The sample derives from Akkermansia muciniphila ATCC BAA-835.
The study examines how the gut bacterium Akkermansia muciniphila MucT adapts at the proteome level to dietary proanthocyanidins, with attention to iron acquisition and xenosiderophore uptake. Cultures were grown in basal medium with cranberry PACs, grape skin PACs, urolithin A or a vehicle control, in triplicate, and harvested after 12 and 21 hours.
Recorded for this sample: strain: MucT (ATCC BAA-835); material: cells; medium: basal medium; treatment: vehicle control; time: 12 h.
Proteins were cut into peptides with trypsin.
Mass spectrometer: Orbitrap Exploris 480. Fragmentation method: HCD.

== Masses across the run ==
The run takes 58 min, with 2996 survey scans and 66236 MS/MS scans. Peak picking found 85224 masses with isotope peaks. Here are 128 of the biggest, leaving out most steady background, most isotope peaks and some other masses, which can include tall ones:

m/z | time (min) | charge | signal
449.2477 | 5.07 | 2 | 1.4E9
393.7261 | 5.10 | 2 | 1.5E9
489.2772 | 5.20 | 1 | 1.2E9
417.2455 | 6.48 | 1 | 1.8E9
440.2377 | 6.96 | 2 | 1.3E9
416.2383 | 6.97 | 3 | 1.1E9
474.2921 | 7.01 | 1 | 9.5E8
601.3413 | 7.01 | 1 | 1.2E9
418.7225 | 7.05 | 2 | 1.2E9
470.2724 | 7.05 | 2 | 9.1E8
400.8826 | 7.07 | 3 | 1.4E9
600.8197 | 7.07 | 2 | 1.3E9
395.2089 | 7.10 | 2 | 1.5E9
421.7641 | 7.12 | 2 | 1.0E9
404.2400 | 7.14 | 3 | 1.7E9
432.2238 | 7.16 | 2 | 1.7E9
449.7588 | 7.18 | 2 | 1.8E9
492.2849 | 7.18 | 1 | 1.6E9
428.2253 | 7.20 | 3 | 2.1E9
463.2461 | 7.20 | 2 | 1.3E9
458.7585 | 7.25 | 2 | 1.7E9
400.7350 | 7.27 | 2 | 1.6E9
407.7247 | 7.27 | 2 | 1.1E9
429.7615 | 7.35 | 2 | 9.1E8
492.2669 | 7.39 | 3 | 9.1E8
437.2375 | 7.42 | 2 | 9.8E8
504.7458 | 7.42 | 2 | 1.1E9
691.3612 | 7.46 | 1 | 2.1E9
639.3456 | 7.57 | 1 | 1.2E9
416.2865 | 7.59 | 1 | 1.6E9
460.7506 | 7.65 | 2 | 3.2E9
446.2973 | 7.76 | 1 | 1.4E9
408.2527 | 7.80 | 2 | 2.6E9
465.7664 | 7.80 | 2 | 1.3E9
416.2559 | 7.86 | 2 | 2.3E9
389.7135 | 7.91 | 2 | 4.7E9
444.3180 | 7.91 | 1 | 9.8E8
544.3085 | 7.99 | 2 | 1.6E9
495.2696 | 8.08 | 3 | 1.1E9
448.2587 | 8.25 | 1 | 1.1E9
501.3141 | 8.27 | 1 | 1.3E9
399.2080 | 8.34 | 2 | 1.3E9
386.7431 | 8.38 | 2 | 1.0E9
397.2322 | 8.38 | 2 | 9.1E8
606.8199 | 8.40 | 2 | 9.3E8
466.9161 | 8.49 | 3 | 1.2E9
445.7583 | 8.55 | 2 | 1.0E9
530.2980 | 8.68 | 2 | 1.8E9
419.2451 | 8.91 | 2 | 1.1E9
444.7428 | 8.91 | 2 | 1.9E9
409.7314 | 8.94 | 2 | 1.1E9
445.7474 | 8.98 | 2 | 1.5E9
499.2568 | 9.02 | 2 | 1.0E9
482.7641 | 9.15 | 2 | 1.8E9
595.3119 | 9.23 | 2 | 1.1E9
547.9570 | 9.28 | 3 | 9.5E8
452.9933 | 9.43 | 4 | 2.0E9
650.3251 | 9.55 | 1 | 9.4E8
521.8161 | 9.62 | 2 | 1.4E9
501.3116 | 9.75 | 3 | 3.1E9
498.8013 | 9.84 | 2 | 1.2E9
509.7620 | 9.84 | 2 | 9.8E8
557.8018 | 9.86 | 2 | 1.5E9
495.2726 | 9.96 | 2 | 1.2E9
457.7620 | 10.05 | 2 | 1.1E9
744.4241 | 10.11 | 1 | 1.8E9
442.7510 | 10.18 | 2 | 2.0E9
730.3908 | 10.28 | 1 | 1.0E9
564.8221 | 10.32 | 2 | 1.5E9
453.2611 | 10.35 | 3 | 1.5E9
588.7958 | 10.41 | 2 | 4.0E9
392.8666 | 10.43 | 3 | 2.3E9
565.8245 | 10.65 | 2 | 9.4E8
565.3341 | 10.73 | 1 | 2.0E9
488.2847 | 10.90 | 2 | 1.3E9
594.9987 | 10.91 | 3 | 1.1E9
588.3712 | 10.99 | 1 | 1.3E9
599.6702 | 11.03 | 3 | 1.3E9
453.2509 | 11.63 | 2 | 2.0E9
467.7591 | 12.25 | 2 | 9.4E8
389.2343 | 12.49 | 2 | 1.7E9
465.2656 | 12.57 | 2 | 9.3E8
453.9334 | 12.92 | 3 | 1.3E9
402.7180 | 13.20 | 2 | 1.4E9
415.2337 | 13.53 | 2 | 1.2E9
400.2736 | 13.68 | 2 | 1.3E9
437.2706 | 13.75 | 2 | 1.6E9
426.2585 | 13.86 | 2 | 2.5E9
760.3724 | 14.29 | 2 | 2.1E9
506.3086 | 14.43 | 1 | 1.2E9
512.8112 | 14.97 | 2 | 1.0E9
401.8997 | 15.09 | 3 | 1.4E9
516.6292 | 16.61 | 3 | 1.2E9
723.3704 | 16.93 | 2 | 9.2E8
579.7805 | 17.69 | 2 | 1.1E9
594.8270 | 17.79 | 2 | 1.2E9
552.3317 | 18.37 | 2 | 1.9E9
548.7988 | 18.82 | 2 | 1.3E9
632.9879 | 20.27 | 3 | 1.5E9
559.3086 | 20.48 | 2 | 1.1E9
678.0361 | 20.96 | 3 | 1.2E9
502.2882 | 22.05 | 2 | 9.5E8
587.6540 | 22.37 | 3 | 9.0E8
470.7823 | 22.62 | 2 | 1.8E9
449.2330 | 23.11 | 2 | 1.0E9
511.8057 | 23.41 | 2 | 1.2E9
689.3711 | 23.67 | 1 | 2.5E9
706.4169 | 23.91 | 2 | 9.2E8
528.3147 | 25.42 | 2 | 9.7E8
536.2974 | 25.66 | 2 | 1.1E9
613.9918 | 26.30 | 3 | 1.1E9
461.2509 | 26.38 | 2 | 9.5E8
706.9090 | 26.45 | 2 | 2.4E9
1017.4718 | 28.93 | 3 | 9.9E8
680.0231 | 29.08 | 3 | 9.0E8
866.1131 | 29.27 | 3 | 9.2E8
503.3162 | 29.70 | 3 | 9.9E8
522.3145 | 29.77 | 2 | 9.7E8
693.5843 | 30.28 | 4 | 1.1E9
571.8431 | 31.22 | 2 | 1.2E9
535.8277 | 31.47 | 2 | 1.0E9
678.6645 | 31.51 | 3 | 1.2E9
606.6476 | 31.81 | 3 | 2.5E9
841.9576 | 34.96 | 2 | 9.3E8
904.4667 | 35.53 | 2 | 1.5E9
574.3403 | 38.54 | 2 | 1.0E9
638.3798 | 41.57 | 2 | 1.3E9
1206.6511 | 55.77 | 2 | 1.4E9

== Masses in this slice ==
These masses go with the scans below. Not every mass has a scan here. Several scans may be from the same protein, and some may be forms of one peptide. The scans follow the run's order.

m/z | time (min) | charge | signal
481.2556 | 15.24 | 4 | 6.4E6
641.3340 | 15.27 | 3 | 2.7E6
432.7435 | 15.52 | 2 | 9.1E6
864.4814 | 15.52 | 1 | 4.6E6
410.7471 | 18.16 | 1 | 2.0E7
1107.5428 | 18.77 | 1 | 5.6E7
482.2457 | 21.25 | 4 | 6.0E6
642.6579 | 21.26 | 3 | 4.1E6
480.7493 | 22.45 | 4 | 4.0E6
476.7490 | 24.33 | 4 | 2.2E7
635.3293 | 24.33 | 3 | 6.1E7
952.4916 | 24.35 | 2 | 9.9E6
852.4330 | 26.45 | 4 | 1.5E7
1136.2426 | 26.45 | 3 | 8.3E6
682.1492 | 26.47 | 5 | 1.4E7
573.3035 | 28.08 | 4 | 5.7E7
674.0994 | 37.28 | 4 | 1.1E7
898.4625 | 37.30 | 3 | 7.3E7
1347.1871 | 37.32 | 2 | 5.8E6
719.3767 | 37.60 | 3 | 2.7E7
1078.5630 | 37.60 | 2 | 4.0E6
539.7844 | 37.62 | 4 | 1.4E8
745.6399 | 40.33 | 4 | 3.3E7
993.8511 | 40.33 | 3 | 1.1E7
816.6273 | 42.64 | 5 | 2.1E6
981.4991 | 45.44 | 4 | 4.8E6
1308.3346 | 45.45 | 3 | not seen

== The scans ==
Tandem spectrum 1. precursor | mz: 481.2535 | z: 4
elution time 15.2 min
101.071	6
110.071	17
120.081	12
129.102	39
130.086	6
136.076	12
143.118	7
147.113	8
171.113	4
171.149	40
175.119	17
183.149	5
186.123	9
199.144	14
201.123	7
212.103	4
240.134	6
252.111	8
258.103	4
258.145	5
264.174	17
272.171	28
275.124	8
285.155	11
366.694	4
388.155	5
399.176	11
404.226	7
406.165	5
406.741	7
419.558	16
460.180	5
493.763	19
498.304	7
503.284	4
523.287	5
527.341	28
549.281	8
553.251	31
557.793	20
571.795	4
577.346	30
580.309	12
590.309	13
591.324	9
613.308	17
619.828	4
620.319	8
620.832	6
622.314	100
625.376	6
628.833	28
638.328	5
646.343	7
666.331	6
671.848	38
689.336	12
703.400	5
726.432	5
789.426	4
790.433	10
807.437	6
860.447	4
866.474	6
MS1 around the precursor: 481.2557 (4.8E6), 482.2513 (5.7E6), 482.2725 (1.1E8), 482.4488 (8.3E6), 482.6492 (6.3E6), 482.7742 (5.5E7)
Assigned peaks:
ion	m/z
y1	147.113
y4	503.284
y7	860.447
y9 2+	523.287
y10 2+	580.309
y11 2+	628.833
y11 3+	419.558
b2	252.111
b3	399.176
b5	553.251
b6	666.331
y1-H2O	129.102
y1-NH3	130.086
y10-NH3 2+	571.795
y11-H2O 2+	619.828
y11-NH3 2+	620.319
imm. Q	101.071
imm. H	110.071
imm. F	120.081
Assignment: HNFPGLPNGKDNKDQLK, confident, 99%
Source protein: Sulfatase (Amuc_0121, B2ULS2)

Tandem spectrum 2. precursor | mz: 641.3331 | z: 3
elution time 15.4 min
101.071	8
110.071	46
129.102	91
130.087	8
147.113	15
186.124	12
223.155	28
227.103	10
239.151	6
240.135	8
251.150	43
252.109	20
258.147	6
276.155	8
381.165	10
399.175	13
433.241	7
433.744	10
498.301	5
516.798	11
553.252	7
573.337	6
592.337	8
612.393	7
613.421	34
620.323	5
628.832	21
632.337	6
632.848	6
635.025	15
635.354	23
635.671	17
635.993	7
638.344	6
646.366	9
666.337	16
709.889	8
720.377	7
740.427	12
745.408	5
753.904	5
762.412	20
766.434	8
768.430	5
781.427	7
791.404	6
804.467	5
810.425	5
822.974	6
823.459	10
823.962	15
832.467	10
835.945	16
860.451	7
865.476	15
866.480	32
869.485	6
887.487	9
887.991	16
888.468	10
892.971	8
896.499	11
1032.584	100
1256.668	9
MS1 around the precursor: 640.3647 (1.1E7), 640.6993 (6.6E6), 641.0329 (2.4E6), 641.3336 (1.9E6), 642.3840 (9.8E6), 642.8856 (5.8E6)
The same neutral mass as scan 1, in a different charge state and at about the same time. The peaks in common include that scan's b2, b3, b5, b6, y1, y7 and y11 2+.
Assigned peaks:
ion	m/z
y1	147.113
y6	745.408
y7	860.451
y11	1256.668
y11 2+	628.832
y14 2+	762.412
y15 2+	835.945
y16 2+	892.971
b2	252.109
b3	399.175
b5	553.252
b6	666.337
y1-H2O	129.102
y1-NH3	130.087
y11-NH3 2+	620.323
y14-NH3 2+	753.904
b3-H2O	381.165
a6	638.344
imm. Q	101.071
imm. H	110.071
Assignment: HNFPGLPNGKDNKDQLK, confident, 99%
Source protein: Sulfatase (Amuc_0121, B2ULS2)

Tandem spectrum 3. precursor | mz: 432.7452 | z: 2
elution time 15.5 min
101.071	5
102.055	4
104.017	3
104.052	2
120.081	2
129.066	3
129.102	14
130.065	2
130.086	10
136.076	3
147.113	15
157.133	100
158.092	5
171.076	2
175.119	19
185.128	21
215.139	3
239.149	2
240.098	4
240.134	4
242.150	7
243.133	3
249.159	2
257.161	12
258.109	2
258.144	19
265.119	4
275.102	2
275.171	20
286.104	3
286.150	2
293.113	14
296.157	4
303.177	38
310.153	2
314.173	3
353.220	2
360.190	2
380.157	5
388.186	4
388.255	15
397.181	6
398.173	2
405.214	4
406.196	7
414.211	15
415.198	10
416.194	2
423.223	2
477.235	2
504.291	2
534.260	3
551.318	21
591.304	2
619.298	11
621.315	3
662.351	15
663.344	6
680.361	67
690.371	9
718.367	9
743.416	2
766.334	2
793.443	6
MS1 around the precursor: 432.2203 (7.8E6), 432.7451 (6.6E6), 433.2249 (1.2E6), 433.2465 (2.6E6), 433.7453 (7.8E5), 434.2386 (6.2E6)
Assigned peaks:
ion	m/z
y1	147.113
y2	275.171
y3	388.255
y4	551.318
y5	680.361
y6	793.443
b2	185.128
b3	314.173
b4	477.235
y1-H2O	129.102
y1-NH3	130.086
y2-H2O	257.161
y2-NH3	258.144
y5-H2O	662.351
b3-H2O	296.157
a2	157.133
int. IE-CO	215.139
int. IQ	242.150
int. IE	243.133
int. EY-CO	265.119
int. EY-H2O	275.102
int. EY	293.113
int. IEY-H2O	388.186
int. YIQ	405.214
int. IEY	406.196
imm. Q	101.071
imm. E	102.055
imm. Y	136.076
Assignment: AIEYIQK, confident, 99%
Source protein: Sulfatase (Amuc_0121, B2ULS2)

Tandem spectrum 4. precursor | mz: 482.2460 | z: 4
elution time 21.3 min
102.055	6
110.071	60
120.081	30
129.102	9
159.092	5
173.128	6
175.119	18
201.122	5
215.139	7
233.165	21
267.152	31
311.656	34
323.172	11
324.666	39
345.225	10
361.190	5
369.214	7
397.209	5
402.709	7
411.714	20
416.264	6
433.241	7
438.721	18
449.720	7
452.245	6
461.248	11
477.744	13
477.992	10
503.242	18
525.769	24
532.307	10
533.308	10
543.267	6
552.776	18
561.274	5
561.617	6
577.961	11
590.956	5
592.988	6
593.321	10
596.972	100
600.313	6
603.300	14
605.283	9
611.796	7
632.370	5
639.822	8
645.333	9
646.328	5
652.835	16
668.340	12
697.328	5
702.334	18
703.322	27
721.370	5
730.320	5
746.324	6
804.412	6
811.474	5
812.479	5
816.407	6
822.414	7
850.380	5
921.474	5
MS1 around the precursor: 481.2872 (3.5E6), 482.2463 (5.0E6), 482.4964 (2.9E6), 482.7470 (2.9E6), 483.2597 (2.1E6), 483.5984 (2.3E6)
Assigned peaks:
ion	m/z
y1	175.119
y4 2+	267.152
y5 2+	324.666
y7 2+	438.721
y8 2+	503.242
y9 2+	552.776
y10 2+	603.300
y11 2+	652.835
y15 3+	577.961
y16 3+	596.972
b6 2+	311.656
b7	721.370
b7 2+	361.190
b8	822.414
b8 2+	411.714
b9 2+	461.248
b10 2+	525.769
b12 2+	639.822
y6-NH3	746.324
b6-NH3	605.283
b8-H2O	804.412
b8-H2O 2+	402.709
b9-H2O 2+	452.245
parent-H2O 4+	477.744
parent-NH3 4+	477.992
int. VT-CO	173.128
int. VT	201.122
imm. E	102.055
imm. H	110.071
Assignment: HGVRGDVTVELDDCVRR, confident, 99%
Source protein: Sulfatase (Amuc_0121, B2ULS2)

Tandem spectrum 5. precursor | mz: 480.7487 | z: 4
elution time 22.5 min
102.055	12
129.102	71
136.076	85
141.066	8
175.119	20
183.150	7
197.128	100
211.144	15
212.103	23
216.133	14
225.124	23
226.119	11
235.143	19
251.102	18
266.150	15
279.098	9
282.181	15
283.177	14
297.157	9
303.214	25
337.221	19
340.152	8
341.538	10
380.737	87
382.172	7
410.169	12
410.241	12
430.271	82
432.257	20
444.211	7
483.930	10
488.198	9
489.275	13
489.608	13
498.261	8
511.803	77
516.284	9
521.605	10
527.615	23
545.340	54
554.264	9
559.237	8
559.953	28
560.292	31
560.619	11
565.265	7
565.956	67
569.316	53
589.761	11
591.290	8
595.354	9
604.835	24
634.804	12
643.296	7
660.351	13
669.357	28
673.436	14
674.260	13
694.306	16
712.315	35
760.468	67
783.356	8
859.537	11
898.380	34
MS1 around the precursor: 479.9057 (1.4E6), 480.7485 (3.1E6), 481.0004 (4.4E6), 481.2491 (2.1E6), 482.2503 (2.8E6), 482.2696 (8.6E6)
Assigned peaks:
ion	m/z
y1	175.119
y5	516.284
b10 2+	589.761
b2-CH4SO	197.128
Assignment: LM(ox)WSHGHNQAIINGIGR, possible, 55% / other, possible, 45%
Source protein: Sulfatase (Amuc_0121, B2ULS2), if the peptide is right

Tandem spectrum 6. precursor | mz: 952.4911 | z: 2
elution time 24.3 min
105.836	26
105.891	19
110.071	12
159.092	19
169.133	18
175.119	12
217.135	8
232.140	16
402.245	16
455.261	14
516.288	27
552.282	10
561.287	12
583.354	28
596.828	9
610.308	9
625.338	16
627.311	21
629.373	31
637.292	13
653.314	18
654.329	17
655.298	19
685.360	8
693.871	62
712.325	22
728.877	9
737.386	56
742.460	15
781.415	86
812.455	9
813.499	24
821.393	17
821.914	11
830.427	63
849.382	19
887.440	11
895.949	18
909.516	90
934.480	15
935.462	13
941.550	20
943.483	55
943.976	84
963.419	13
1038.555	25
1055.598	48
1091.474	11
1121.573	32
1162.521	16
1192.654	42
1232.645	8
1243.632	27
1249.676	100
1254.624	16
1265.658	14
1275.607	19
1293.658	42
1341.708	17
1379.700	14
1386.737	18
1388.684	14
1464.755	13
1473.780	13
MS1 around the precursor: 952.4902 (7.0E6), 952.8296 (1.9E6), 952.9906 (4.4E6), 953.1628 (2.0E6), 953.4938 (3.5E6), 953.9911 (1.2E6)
Assigned peaks:
ion	m/z
y1	175.119
y2	232.140
y4	402.245
y5	516.288
y6	629.373
y7	742.460
y8	813.499
y9	941.550
y10	1055.598
y11	1192.654
y11 2+	596.828
y12	1249.676
y12 2+	625.338
y13	1386.737
y13 2+	693.871
y14	1473.780
y14 2+	737.386
y15 2+	830.427
y16 2+	895.949
b5	655.298
b6	712.325
b7	849.382
b8	963.419
b9	1091.474
b10	1162.521
b11	1275.607
b12	1388.684
y10-NH3	1038.555
y12-NH3	1232.645
y13-NH3 2+	685.360
y14-NH3 2+	728.877
y15-NH3 2+	821.914
y16-NH3 2+	887.440
b5-H2O	637.292
a2	217.135
a5	627.311
a7	821.393
parent-H2O 2+	943.483
parent-NH3 2+	943.976
imm. H	110.071
imm. W	159.092
Assignment: LMWSHGHNQAIINGIGR, confident, 99%
Source protein: Sulfatase (Amuc_0121, B2ULS2)

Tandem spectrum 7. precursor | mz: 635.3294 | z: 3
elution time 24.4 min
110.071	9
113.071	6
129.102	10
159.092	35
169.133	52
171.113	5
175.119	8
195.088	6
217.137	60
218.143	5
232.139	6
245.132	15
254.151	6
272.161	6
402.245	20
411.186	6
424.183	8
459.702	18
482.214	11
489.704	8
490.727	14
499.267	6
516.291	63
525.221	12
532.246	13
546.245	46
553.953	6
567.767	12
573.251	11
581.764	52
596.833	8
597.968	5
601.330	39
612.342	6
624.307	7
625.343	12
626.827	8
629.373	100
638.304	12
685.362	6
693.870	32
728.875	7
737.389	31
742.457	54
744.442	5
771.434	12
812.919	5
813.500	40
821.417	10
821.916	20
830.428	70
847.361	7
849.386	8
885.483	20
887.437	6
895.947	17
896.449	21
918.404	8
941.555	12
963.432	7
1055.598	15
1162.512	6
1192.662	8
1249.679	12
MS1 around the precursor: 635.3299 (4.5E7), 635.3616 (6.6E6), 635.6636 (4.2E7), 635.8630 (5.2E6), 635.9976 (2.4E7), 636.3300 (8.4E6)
Same neutral mass as scan 6, at another charge and at about the same time. Shared peaks include that scan's y11, y11 2+, y12, y12 2+, y13 2+, y14 2+, y15 2+ and y16 2+.
Assigned peaks:
ion	m/z
y1	175.119
y2	232.139
y4	402.245
y5	516.291
y6	629.373
y7	742.457
y8	813.500
y9	941.555
y10	1055.598
y11	1192.662
y11 2+	596.833
y12	1249.679
y12 2+	625.343
y13 2+	693.870
y14 2+	737.389
y15 2+	830.428
y15 3+	553.953
y16 2+	895.947
b2	245.132
b7	849.386
b8	963.432
b8 2+	482.214
b9 2+	546.245
b10	1162.512
b10 2+	581.764
b11 2+	638.304
y5-NH3	499.267
y6-NH3	612.342
y13-NH3 2+	685.362
y14-NH3 2+	728.875
y15-H2O 2+	821.417
y15-NH3 2+	821.916
y16-NH3 2+	887.437
b10-NH3 2+	573.251
a2	217.137
int. GI	171.113
int. HG	195.088
imm. H	110.071
imm. W	159.092
a2 iso1	218.143
y16 2+ iso1	896.449
Assignment: LMWSHGHNQAIINGIGR, confident, 99%
Source protein: Sulfatase (Amuc_0121, B2ULS2)

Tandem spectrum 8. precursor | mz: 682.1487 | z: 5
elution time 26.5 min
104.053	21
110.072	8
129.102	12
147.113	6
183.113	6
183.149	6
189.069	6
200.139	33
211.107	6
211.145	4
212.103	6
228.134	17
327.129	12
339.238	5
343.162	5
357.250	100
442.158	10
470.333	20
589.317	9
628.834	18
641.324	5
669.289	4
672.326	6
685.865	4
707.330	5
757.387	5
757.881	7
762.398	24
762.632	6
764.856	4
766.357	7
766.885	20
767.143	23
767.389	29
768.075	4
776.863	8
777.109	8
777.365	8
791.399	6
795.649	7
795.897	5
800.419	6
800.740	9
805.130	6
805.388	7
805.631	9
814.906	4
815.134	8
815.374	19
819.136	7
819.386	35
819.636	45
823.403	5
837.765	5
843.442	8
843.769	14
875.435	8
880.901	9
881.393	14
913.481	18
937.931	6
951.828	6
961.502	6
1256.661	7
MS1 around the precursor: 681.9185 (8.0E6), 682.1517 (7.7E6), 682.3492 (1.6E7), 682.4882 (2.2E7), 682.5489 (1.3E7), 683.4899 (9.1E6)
Compared with scan 2, this peptide measures about 1484.73 Da heavier. The peaks in common include that scan's y1, y11, y11 2+ and y14 2+.
Assigned peaks:
ion	m/z
y1	147.113
y11	1256.661
y11 2+	628.834
y14 2+	762.398
y17 2+	961.502
y17 3+	641.324
y20 3+	767.389
y21 3+	800.419
y22 3+	843.442
y24 3+	913.481
y25 3+	951.828
b2	228.134
b3	343.162
b6	669.289
y1-H2O	129.102
b2-NH3	211.107
a2	200.139
int. DPN	327.129
int. DPND	442.158
imm. H	110.072
y22 3+ iso1	843.769
Assignment: NLDPNDPIEVSYKHNFPGLPNGKDNKDQLK, probable, 90%
Source protein: Sulfatase (Amuc_0121, B2ULS2)

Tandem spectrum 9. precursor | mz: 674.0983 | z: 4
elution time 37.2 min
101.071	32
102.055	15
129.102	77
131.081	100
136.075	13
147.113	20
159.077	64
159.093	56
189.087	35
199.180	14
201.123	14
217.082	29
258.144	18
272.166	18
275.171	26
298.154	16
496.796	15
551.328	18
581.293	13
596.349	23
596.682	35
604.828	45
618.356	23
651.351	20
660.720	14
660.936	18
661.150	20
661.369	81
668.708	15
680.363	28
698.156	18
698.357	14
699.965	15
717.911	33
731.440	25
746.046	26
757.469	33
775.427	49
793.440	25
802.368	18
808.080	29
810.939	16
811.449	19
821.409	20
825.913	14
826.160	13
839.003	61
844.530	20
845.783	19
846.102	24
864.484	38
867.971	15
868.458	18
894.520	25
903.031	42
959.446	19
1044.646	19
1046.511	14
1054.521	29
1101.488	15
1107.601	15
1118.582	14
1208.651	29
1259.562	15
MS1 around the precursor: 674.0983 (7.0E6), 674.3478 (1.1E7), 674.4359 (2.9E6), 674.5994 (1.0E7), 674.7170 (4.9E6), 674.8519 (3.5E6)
Against scan 3, the neutral mass is about 1828.89 Da heavier. The peaks in common include that scan's y1, y2, y4, y5 and y6.
Assigned peaks:
ion	m/z
y1	147.113
y2	275.171
y4	551.328
y5	680.363
y6	793.440
y7	864.484
y8 2+	496.796
y9	1107.601
y10	1208.651
y10 2+	604.828
y11 2+	661.369
y12 2+	717.911
y13 2+	775.427
y14 2+	810.939
y15 2+	867.971
y18 2+	1054.521
y19 2+	1118.582
y19 3+	746.046
y20 3+	808.080
y21 3+	845.783
b2	159.077
b3	272.166
b8	959.446
b11	1259.562
y1-H2O	129.102
y2-NH3	258.144
a2	131.081
imm. Q	101.071
imm. E	102.055
imm. Y	136.075
imm. W	159.093
Assignment: SALWKDEENADIITDKAIEYIQK, confident, 99%
Source protein: Sulfatase (Amuc_0121, B2ULS2)
Probably co-isolated: SEQYDLLKSILLEKSVR, 3+, precursor 674.38. Ions: b2 217.082, y5 618.356, y6 731.440, y7 844.530, y9 1044.646

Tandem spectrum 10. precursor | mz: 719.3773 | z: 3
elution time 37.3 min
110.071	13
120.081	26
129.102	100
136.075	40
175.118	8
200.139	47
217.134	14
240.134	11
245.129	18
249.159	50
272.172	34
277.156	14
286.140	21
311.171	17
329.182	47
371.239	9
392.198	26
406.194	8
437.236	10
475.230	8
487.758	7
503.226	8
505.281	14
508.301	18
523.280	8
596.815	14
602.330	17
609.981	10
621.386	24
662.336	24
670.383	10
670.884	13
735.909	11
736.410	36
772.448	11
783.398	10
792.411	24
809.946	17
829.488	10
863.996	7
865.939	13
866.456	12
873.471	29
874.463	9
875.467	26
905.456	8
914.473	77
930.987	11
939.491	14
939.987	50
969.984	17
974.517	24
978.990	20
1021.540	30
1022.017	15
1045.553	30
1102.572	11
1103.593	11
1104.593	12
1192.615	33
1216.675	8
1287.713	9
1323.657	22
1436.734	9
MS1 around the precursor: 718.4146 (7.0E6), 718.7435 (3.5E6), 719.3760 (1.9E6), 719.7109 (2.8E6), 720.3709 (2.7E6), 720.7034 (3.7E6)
Assigned peaks:
ion	m/z
y1	175.118
y2	272.172
y3	371.239
y4	508.301
y5	621.386
y6	736.410
y7	873.471
y7 2+	437.236
y8	974.517
y8 2+	487.758
y9	1045.553
y9 2+	523.280
y10	1192.615
y10 2+	596.815
y11	1323.657
y11 2+	662.336
y12	1436.734
y13 2+	792.411
y14 2+	865.939
y15 2+	914.473
y15 3+	609.981
y16 2+	978.990
b2	200.139
b3	329.182
y13-H2O 2+	783.398
y15-H2O 2+	905.456
y16-H2O 2+	969.984
b3-H2O	311.171
int. PF-CO	217.134
int. PF	245.129
int. PFF	392.198
imm. H	110.071
imm. F	120.081
Assignment: AKEPFFLMFATHDIHVPR, confident, 99%
Source protein: Sulfatase (Amuc_0121, B2ULS2)
Probably co-isolated: LYEMFMGPLKDVKPWATK, 3+, precursor 718.71. Ions: b2 277.156, b3 406.194, y4 505.281, y5 602.330, y7 829.488

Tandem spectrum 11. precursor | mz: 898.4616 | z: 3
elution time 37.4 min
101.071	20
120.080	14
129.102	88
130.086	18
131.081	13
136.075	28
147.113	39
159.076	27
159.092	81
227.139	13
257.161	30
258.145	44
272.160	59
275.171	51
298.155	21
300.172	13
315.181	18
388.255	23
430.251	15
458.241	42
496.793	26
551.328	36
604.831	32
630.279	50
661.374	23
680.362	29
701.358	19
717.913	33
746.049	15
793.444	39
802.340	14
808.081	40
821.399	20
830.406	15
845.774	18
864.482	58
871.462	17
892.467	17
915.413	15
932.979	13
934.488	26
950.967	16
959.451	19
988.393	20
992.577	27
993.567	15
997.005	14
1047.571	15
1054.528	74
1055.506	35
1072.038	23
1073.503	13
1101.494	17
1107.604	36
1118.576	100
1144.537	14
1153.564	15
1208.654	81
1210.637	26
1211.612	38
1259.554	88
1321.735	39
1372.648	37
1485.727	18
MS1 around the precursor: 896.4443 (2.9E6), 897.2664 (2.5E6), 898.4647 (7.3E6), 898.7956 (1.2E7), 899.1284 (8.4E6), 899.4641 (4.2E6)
Same neutral mass as scan 9, at another charge and at about the same time. The peaks in common include that scan's y10, y10 2+, y11 2+, y12 2+, y18 2+, y19 2+, y20 3+ and y21 3+.
Assigned peaks:
ion	m/z
y1	147.113
y2	275.171
y3	388.255
y5	680.362
y6	793.444
y7	864.482
y8	992.577
y8 2+	496.793
y9	1107.604
y10	1208.654
y10 2+	604.831
y11	1321.735
y11 2+	661.374
y12 2+	717.913
y17 2+	997.005
y18 2+	1054.528
y19 2+	1118.576
y20 2+	1211.612
y20 3+	808.081
y21 3+	845.774
b2	159.076
b3	272.160
b4	458.241
b6	701.358
b7	830.406
b8	959.451
b9	1073.503
b10	1144.537
b11	1259.554
b11 2+	630.279
b12	1372.648
b13	1485.727
b17 2+	950.967
b19 2+	1072.038
b20 2+	1153.564
y1-H2O	129.102
y1-NH3	130.086
y2-H2O	257.161
y2-NH3	258.145
a2	131.081
parent-H2O 3+	892.467
int. LW	300.172
int. WK	315.181
imm. Q	101.071
imm. Y	136.075
imm. W	159.092
Assignment: SALWKDEENADIITDKAIEYIQK, confident, 99%
Source protein: Sulfatase (Amuc_0121, B2ULS2)

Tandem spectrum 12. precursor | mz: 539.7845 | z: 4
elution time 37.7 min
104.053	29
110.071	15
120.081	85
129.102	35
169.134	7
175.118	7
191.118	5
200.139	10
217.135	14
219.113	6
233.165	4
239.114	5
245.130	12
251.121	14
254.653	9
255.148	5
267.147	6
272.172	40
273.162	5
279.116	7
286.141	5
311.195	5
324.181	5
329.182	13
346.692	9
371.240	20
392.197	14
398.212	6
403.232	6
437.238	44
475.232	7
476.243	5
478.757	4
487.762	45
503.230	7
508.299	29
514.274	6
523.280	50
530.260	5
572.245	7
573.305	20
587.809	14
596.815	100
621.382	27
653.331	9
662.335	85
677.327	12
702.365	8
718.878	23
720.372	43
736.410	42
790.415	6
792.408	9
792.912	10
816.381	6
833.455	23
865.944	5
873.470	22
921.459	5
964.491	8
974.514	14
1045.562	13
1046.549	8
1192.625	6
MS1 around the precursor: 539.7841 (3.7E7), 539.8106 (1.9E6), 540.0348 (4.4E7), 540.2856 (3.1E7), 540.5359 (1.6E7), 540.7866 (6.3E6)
Same neutral mass as scan 10, in a different charge state and at about the same time. Recurring here: that scan's y8 2+, y9, y9 2+, y10, y10 2+, y11 2+, y13 2+ and y14 2+.
Assigned peaks:
ion	m/z
y1	175.118
y2	272.172
y3	371.240
y4	508.299
y4 2+	254.653
y5	621.382
y5 2+	311.195
y6	736.410
y7	873.470
y7 2+	437.238
y8	974.514
y8 2+	487.762
y9	1045.562
y9 2+	523.280
y10	1192.625
y10 2+	596.815
y10 3+	398.212
y11 2+	662.335
y12 2+	718.878
y13 2+	792.408
y14 2+	865.944
b2	200.139
b3	329.182
b5	573.305
b6	720.372
b7	833.455
b8	964.491
y2-NH3	255.148
y8-H2O 2+	478.757
y9-H2O 2+	514.274
y10-H2O 2+	587.809
y11-H2O 2+	653.331
b6-H2O	702.365
int. FA-CO	191.118
int. PF-CO	217.135
int. FA	219.113
int. TH	239.114
int. PF	245.130
int. MF-CO	251.121
int. MF	279.116
int. PFF	392.197
imm. M	104.053
imm. H	110.071
imm. F	120.081
y13 2+ iso1	792.912
Assignment: AKEPFFLMFATHDIHVPR, confident, 98%
Source protein: Sulfatase (Amuc_0121, B2ULS2)

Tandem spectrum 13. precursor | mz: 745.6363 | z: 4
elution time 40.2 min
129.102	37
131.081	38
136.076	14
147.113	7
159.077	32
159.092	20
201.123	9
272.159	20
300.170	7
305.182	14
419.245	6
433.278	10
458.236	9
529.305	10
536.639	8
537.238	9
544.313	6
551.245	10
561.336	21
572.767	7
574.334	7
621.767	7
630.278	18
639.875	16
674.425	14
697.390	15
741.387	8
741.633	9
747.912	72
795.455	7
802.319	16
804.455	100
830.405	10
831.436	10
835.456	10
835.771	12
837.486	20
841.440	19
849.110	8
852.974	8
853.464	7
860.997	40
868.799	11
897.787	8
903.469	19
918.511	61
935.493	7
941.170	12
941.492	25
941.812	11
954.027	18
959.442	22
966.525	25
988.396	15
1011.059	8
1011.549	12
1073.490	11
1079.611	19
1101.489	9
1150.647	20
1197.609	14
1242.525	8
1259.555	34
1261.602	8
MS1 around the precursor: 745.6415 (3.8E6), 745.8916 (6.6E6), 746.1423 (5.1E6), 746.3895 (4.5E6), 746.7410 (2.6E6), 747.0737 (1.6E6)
Against scan 9, the neutral mass is about 286.15 Da heavier. The peaks in common include that scan's b2, b3, b8, b11 and y1. Moved by the same mass: scan 9's y2 to 561.336 (y5 here), y4 to 837.486 (y7 here), y5 to 966.525 (y8 here), y6 to 1079.611 (y9 here), y7 to 1150.647 (y10 here).
Assigned peaks:
ion	m/z
y1	147.113
y3	305.182
y4	433.278
y5	561.336
y6	674.425
y7	837.486
y7 2+	419.245
y8	966.525
y9	1079.611
y10	1150.647
y11 2+	639.875
y12 2+	697.390
y13 2+	747.912
y14 2+	804.455
y14 3+	536.639
y15 2+	860.997
y15 3+	574.334
y16 2+	918.511
y17 2+	954.027
y18 2+	1011.059
y21 2+	1197.609
y22 3+	841.440
y23 3+	903.469
b2	159.077
b3	272.159
b4	458.236
b7	830.405
b8	959.442
b9	1073.490
b10 2+	572.767
b11	1259.555
b11 2+	630.278
y1-H2O	129.102
y2-NH3	201.123
y5-NH3	544.313
y14-H2O 2+	795.455
b11-NH3	1242.525
b11-NH3 2+	621.767
a2	131.081
parent-NH3 4+	741.387
int. LW	300.170
imm. Y	136.076
imm. W	159.092
parent-NH3 4+ iso1	741.633
Assignment: SALWKDEENADIITDKAIEYIQKSAK, confident, 99%
Source protein: Sulfatase (Amuc_0121, B2ULS2)

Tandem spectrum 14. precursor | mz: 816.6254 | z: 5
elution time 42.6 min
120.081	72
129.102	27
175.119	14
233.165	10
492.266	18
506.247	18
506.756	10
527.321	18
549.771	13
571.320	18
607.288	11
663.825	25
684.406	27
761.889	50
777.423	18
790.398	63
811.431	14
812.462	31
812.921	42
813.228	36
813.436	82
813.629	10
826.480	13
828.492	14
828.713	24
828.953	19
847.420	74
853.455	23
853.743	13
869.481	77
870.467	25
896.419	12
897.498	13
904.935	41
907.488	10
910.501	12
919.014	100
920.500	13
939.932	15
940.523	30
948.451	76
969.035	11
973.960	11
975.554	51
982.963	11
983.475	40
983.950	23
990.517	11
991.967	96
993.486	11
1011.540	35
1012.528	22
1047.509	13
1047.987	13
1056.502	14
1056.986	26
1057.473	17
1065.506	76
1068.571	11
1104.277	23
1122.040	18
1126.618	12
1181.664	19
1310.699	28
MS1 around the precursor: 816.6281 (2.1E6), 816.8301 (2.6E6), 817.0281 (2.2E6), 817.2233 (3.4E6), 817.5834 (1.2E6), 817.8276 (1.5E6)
Assigned peaks:
ion	m/z
y1	175.119
y9 2+	549.771
y10 2+	607.288
y11 2+	663.825
y13 2+	761.889
y14 2+	790.398
y15 2+	847.420
y16 2+	904.935
y17 2+	948.451
y18 2+	991.967
y19 2+	1065.506
y20 2+	1122.040
b5	571.320
b6	684.406
b7	812.462
b8	940.523
b10	1068.571
b11	1181.664
b12	1310.699
b14 2+	777.423
b16 2+	869.481
b17 2+	919.014
b18 2+	975.554
y16-NH3 2+	896.419
y17-NH3 2+	939.932
y18-H2O 2+	982.963
y19-H2O 2+	1056.502
y19-NH3 2+	1056.986
b17-NH3 2+	910.501
parent-NH3 5+	813.228
imm. F	120.081
parent-NH3 5+ iso1	813.436
parent-NH3 5+ iso2	813.629
Assignment: RITEALQQAGLEKDALVIFSSDNGPVLDDGYRDFAVR, confident, 99%
Source protein: Sulfatase (Amuc_0121, B2ULS2)

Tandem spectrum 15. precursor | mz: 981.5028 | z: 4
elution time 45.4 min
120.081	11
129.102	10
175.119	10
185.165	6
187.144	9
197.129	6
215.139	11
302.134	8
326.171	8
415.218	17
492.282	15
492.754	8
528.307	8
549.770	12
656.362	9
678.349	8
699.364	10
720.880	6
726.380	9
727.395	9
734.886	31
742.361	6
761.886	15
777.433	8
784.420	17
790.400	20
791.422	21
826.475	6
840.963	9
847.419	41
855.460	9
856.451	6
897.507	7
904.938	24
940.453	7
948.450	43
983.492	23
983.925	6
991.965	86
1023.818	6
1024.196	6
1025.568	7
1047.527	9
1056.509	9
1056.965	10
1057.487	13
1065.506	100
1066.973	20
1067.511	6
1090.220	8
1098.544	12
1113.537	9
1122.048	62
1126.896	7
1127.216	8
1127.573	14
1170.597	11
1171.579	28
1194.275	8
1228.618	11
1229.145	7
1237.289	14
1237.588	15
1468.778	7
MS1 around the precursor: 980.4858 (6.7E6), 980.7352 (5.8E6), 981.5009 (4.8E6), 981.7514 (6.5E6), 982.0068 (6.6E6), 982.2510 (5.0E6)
Against scan 14, the neutral mass is about 156.11 Da lighter. Recurring here: scan 14's y13 2+, y14 2+, y15 2+, y16 2+, y17 2+, y18 2+, y19 2+ and y20 2+. Moved by the same mass: scan 14's b5 to 415.218 (b4 here), b6 to 528.307 (b5 here), b7 to 656.362 (b6 here), b8 to 784.420 (b7 here), b11 to 1025.568 (b10 here).
Assigned peaks:
ion	m/z
y1	175.119
y8	983.492
y9	1098.544
y9 2+	549.770
y13 2+	761.886
y14 2+	790.400
y15 2+	847.419
y16 2+	904.938
y17 2+	948.450
y18 2+	991.965
y19 2+	1065.506
y20 2+	1122.048
y21 2+	1171.579
b2	215.139
b4	415.218
b5	528.307
b6	656.362
b7	784.420
b8	855.460
b10	1025.568
b13 2+	699.364
b14	1468.778
b14 2+	734.886
b15 2+	791.422
b16 2+	840.963
b17 2+	897.507
y19-H2O 2+	1056.509
y20-NH3 2+	1113.537
b2-H2O	197.129
b3-H2O	326.171
b14-NH3 2+	726.380
a2	187.144
int. TEA	302.134
imm. F	120.081
Assignment: ITEALQQAGLEKDALVIFSSDNGPVLDDGYRDFAVR, confident, 99%
Source protein: Sulfatase (Amuc_0121, B2ULS2)

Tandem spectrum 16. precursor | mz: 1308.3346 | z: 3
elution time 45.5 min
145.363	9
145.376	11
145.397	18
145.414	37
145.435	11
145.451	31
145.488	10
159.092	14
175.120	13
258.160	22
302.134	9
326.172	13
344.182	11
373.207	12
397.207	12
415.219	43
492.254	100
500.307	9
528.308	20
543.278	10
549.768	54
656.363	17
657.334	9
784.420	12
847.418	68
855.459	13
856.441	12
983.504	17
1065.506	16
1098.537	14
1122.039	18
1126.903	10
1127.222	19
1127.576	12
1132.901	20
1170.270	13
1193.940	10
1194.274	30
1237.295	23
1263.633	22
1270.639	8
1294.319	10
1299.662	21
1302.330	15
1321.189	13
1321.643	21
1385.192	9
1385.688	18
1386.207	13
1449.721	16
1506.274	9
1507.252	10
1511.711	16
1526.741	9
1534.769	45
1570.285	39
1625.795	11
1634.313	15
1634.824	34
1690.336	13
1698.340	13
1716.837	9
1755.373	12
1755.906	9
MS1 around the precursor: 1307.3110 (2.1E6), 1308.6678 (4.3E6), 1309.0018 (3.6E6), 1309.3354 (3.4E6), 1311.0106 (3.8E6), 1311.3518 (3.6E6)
Same neutral mass as scan 15, in a different charge state and at about the same time. Shared peaks include that scan's b8, y1, y8, y9, y9 2+, y15 2+, y19 2+ and y20 2+.
Assigned peaks:
ion	m/z
y1	175.120
y8	983.504
y8 2+	492.254
y9	1098.537
y9 2+	549.768
y15 2+	847.418
y19 2+	1065.506
y20 2+	1122.039
y23 2+	1263.633
y25 2+	1385.192
y26 2+	1449.721
y27 2+	1506.274
y28 2+	1534.769
y29 2+	1570.285
y30 2+	1634.313
y31 2+	1698.340
y33 3+	1193.940
y35 3+	1270.639
b3	344.182
b4	415.219
b5	528.308
b6	656.363
b7	784.420
b8	855.459
y6-H2O 2+	373.207
y30-NH3 2+	1625.795
b3-H2O	326.172
b4-H2O	397.207
a5	500.307
parent-H2O 3+	1302.330
int. TEA	302.134
y33 3+ iso1	1194.274
y25 2+ iso1	1385.688
y30 2+ iso1	1634.824
Assignment: ITEALQQAGLEKDALVIFSSDNGPVLDDGYRDFAVR, probable, 90%
Source protein: Sulfatase (Amuc_0121, B2ULS2)

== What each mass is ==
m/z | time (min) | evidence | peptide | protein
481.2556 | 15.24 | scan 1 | HNFPGLPNGKDNKDQLK | Sulfatase (B2ULS2)
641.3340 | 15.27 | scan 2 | HNFPGLPNGKDNKDQLK | Sulfatase (B2ULS2)
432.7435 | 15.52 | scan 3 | AIEYIQK | Sulfatase (B2ULS2)
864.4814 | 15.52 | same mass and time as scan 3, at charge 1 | AIEYIQK | Sulfatase (B2ULS2)
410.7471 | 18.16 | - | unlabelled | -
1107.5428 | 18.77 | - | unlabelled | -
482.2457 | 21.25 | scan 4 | HGVRGDVTVELDDCVRR | Sulfatase (B2ULS2)
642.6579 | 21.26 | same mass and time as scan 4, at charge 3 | HGVRGDVTVELDDCVRR | Sulfatase (B2ULS2)
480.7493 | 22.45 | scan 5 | LM(ox)WSHGHNQAIINGIGR (uncertain) | Sulfatase (B2ULS2), if the peptide is right
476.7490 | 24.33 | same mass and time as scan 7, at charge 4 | LMWSHGHNQAIINGIGR | Sulfatase (B2ULS2)
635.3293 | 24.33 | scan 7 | LMWSHGHNQAIINGIGR | Sulfatase (B2ULS2)
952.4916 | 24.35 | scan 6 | LMWSHGHNQAIINGIGR | Sulfatase (B2ULS2)
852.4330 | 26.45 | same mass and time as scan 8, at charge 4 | NLDPNDPIEVSYKHNFPGLPNGKDNKDQLK | Sulfatase (B2ULS2)
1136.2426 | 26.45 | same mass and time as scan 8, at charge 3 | NLDPNDPIEVSYKHNFPGLPNGKDNKDQLK | Sulfatase (B2ULS2)
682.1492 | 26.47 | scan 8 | NLDPNDPIEVSYKHNFPGLPNGKDNKDQLK | Sulfatase (B2ULS2)
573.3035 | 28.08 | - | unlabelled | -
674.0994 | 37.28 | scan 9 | SALWKDEENADIITDKAIEYIQK | Sulfatase (B2ULS2)
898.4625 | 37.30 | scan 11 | SALWKDEENADIITDKAIEYIQK | Sulfatase (B2ULS2)
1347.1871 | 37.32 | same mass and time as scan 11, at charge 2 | SALWKDEENADIITDKAIEYIQK | Sulfatase (B2ULS2)
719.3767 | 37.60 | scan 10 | AKEPFFLMFATHDIHVPR | Sulfatase (B2ULS2)
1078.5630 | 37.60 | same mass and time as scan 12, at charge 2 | AKEPFFLMFATHDIHVPR | Sulfatase (B2ULS2)
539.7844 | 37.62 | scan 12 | AKEPFFLMFATHDIHVPR | Sulfatase (B2ULS2)
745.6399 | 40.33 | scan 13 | SALWKDEENADIITDKAIEYIQKSAK | Sulfatase (B2ULS2)
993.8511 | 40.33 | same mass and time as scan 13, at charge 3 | SALWKDEENADIITDKAIEYIQKSAK | Sulfatase (B2ULS2)
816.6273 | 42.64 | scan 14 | RITEALQQAGLEKDALVIFSSDNGPVLDDGYRDFAVR | Sulfatase (B2ULS2)
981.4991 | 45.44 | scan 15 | ITEALQQAGLEKDALVIFSSDNGPVLDDGYRDFAVR | Sulfatase (B2ULS2)
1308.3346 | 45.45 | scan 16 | ITEALQQAGLEKDALVIFSSDNGPVLDDGYRDFAVR | Sulfatase (B2ULS2)

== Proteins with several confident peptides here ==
- Scans 1, 2, 3, 4, 6, 7, 8, 9, 10, 11, 12, 13, 14, 15 and 16: 10 peptides of Sulfatase (Amuc_0121, B2ULS2). These scans cover residues 183-229, 238-281 and 293-345 of its 526 residues. Scan 5 may belong here too.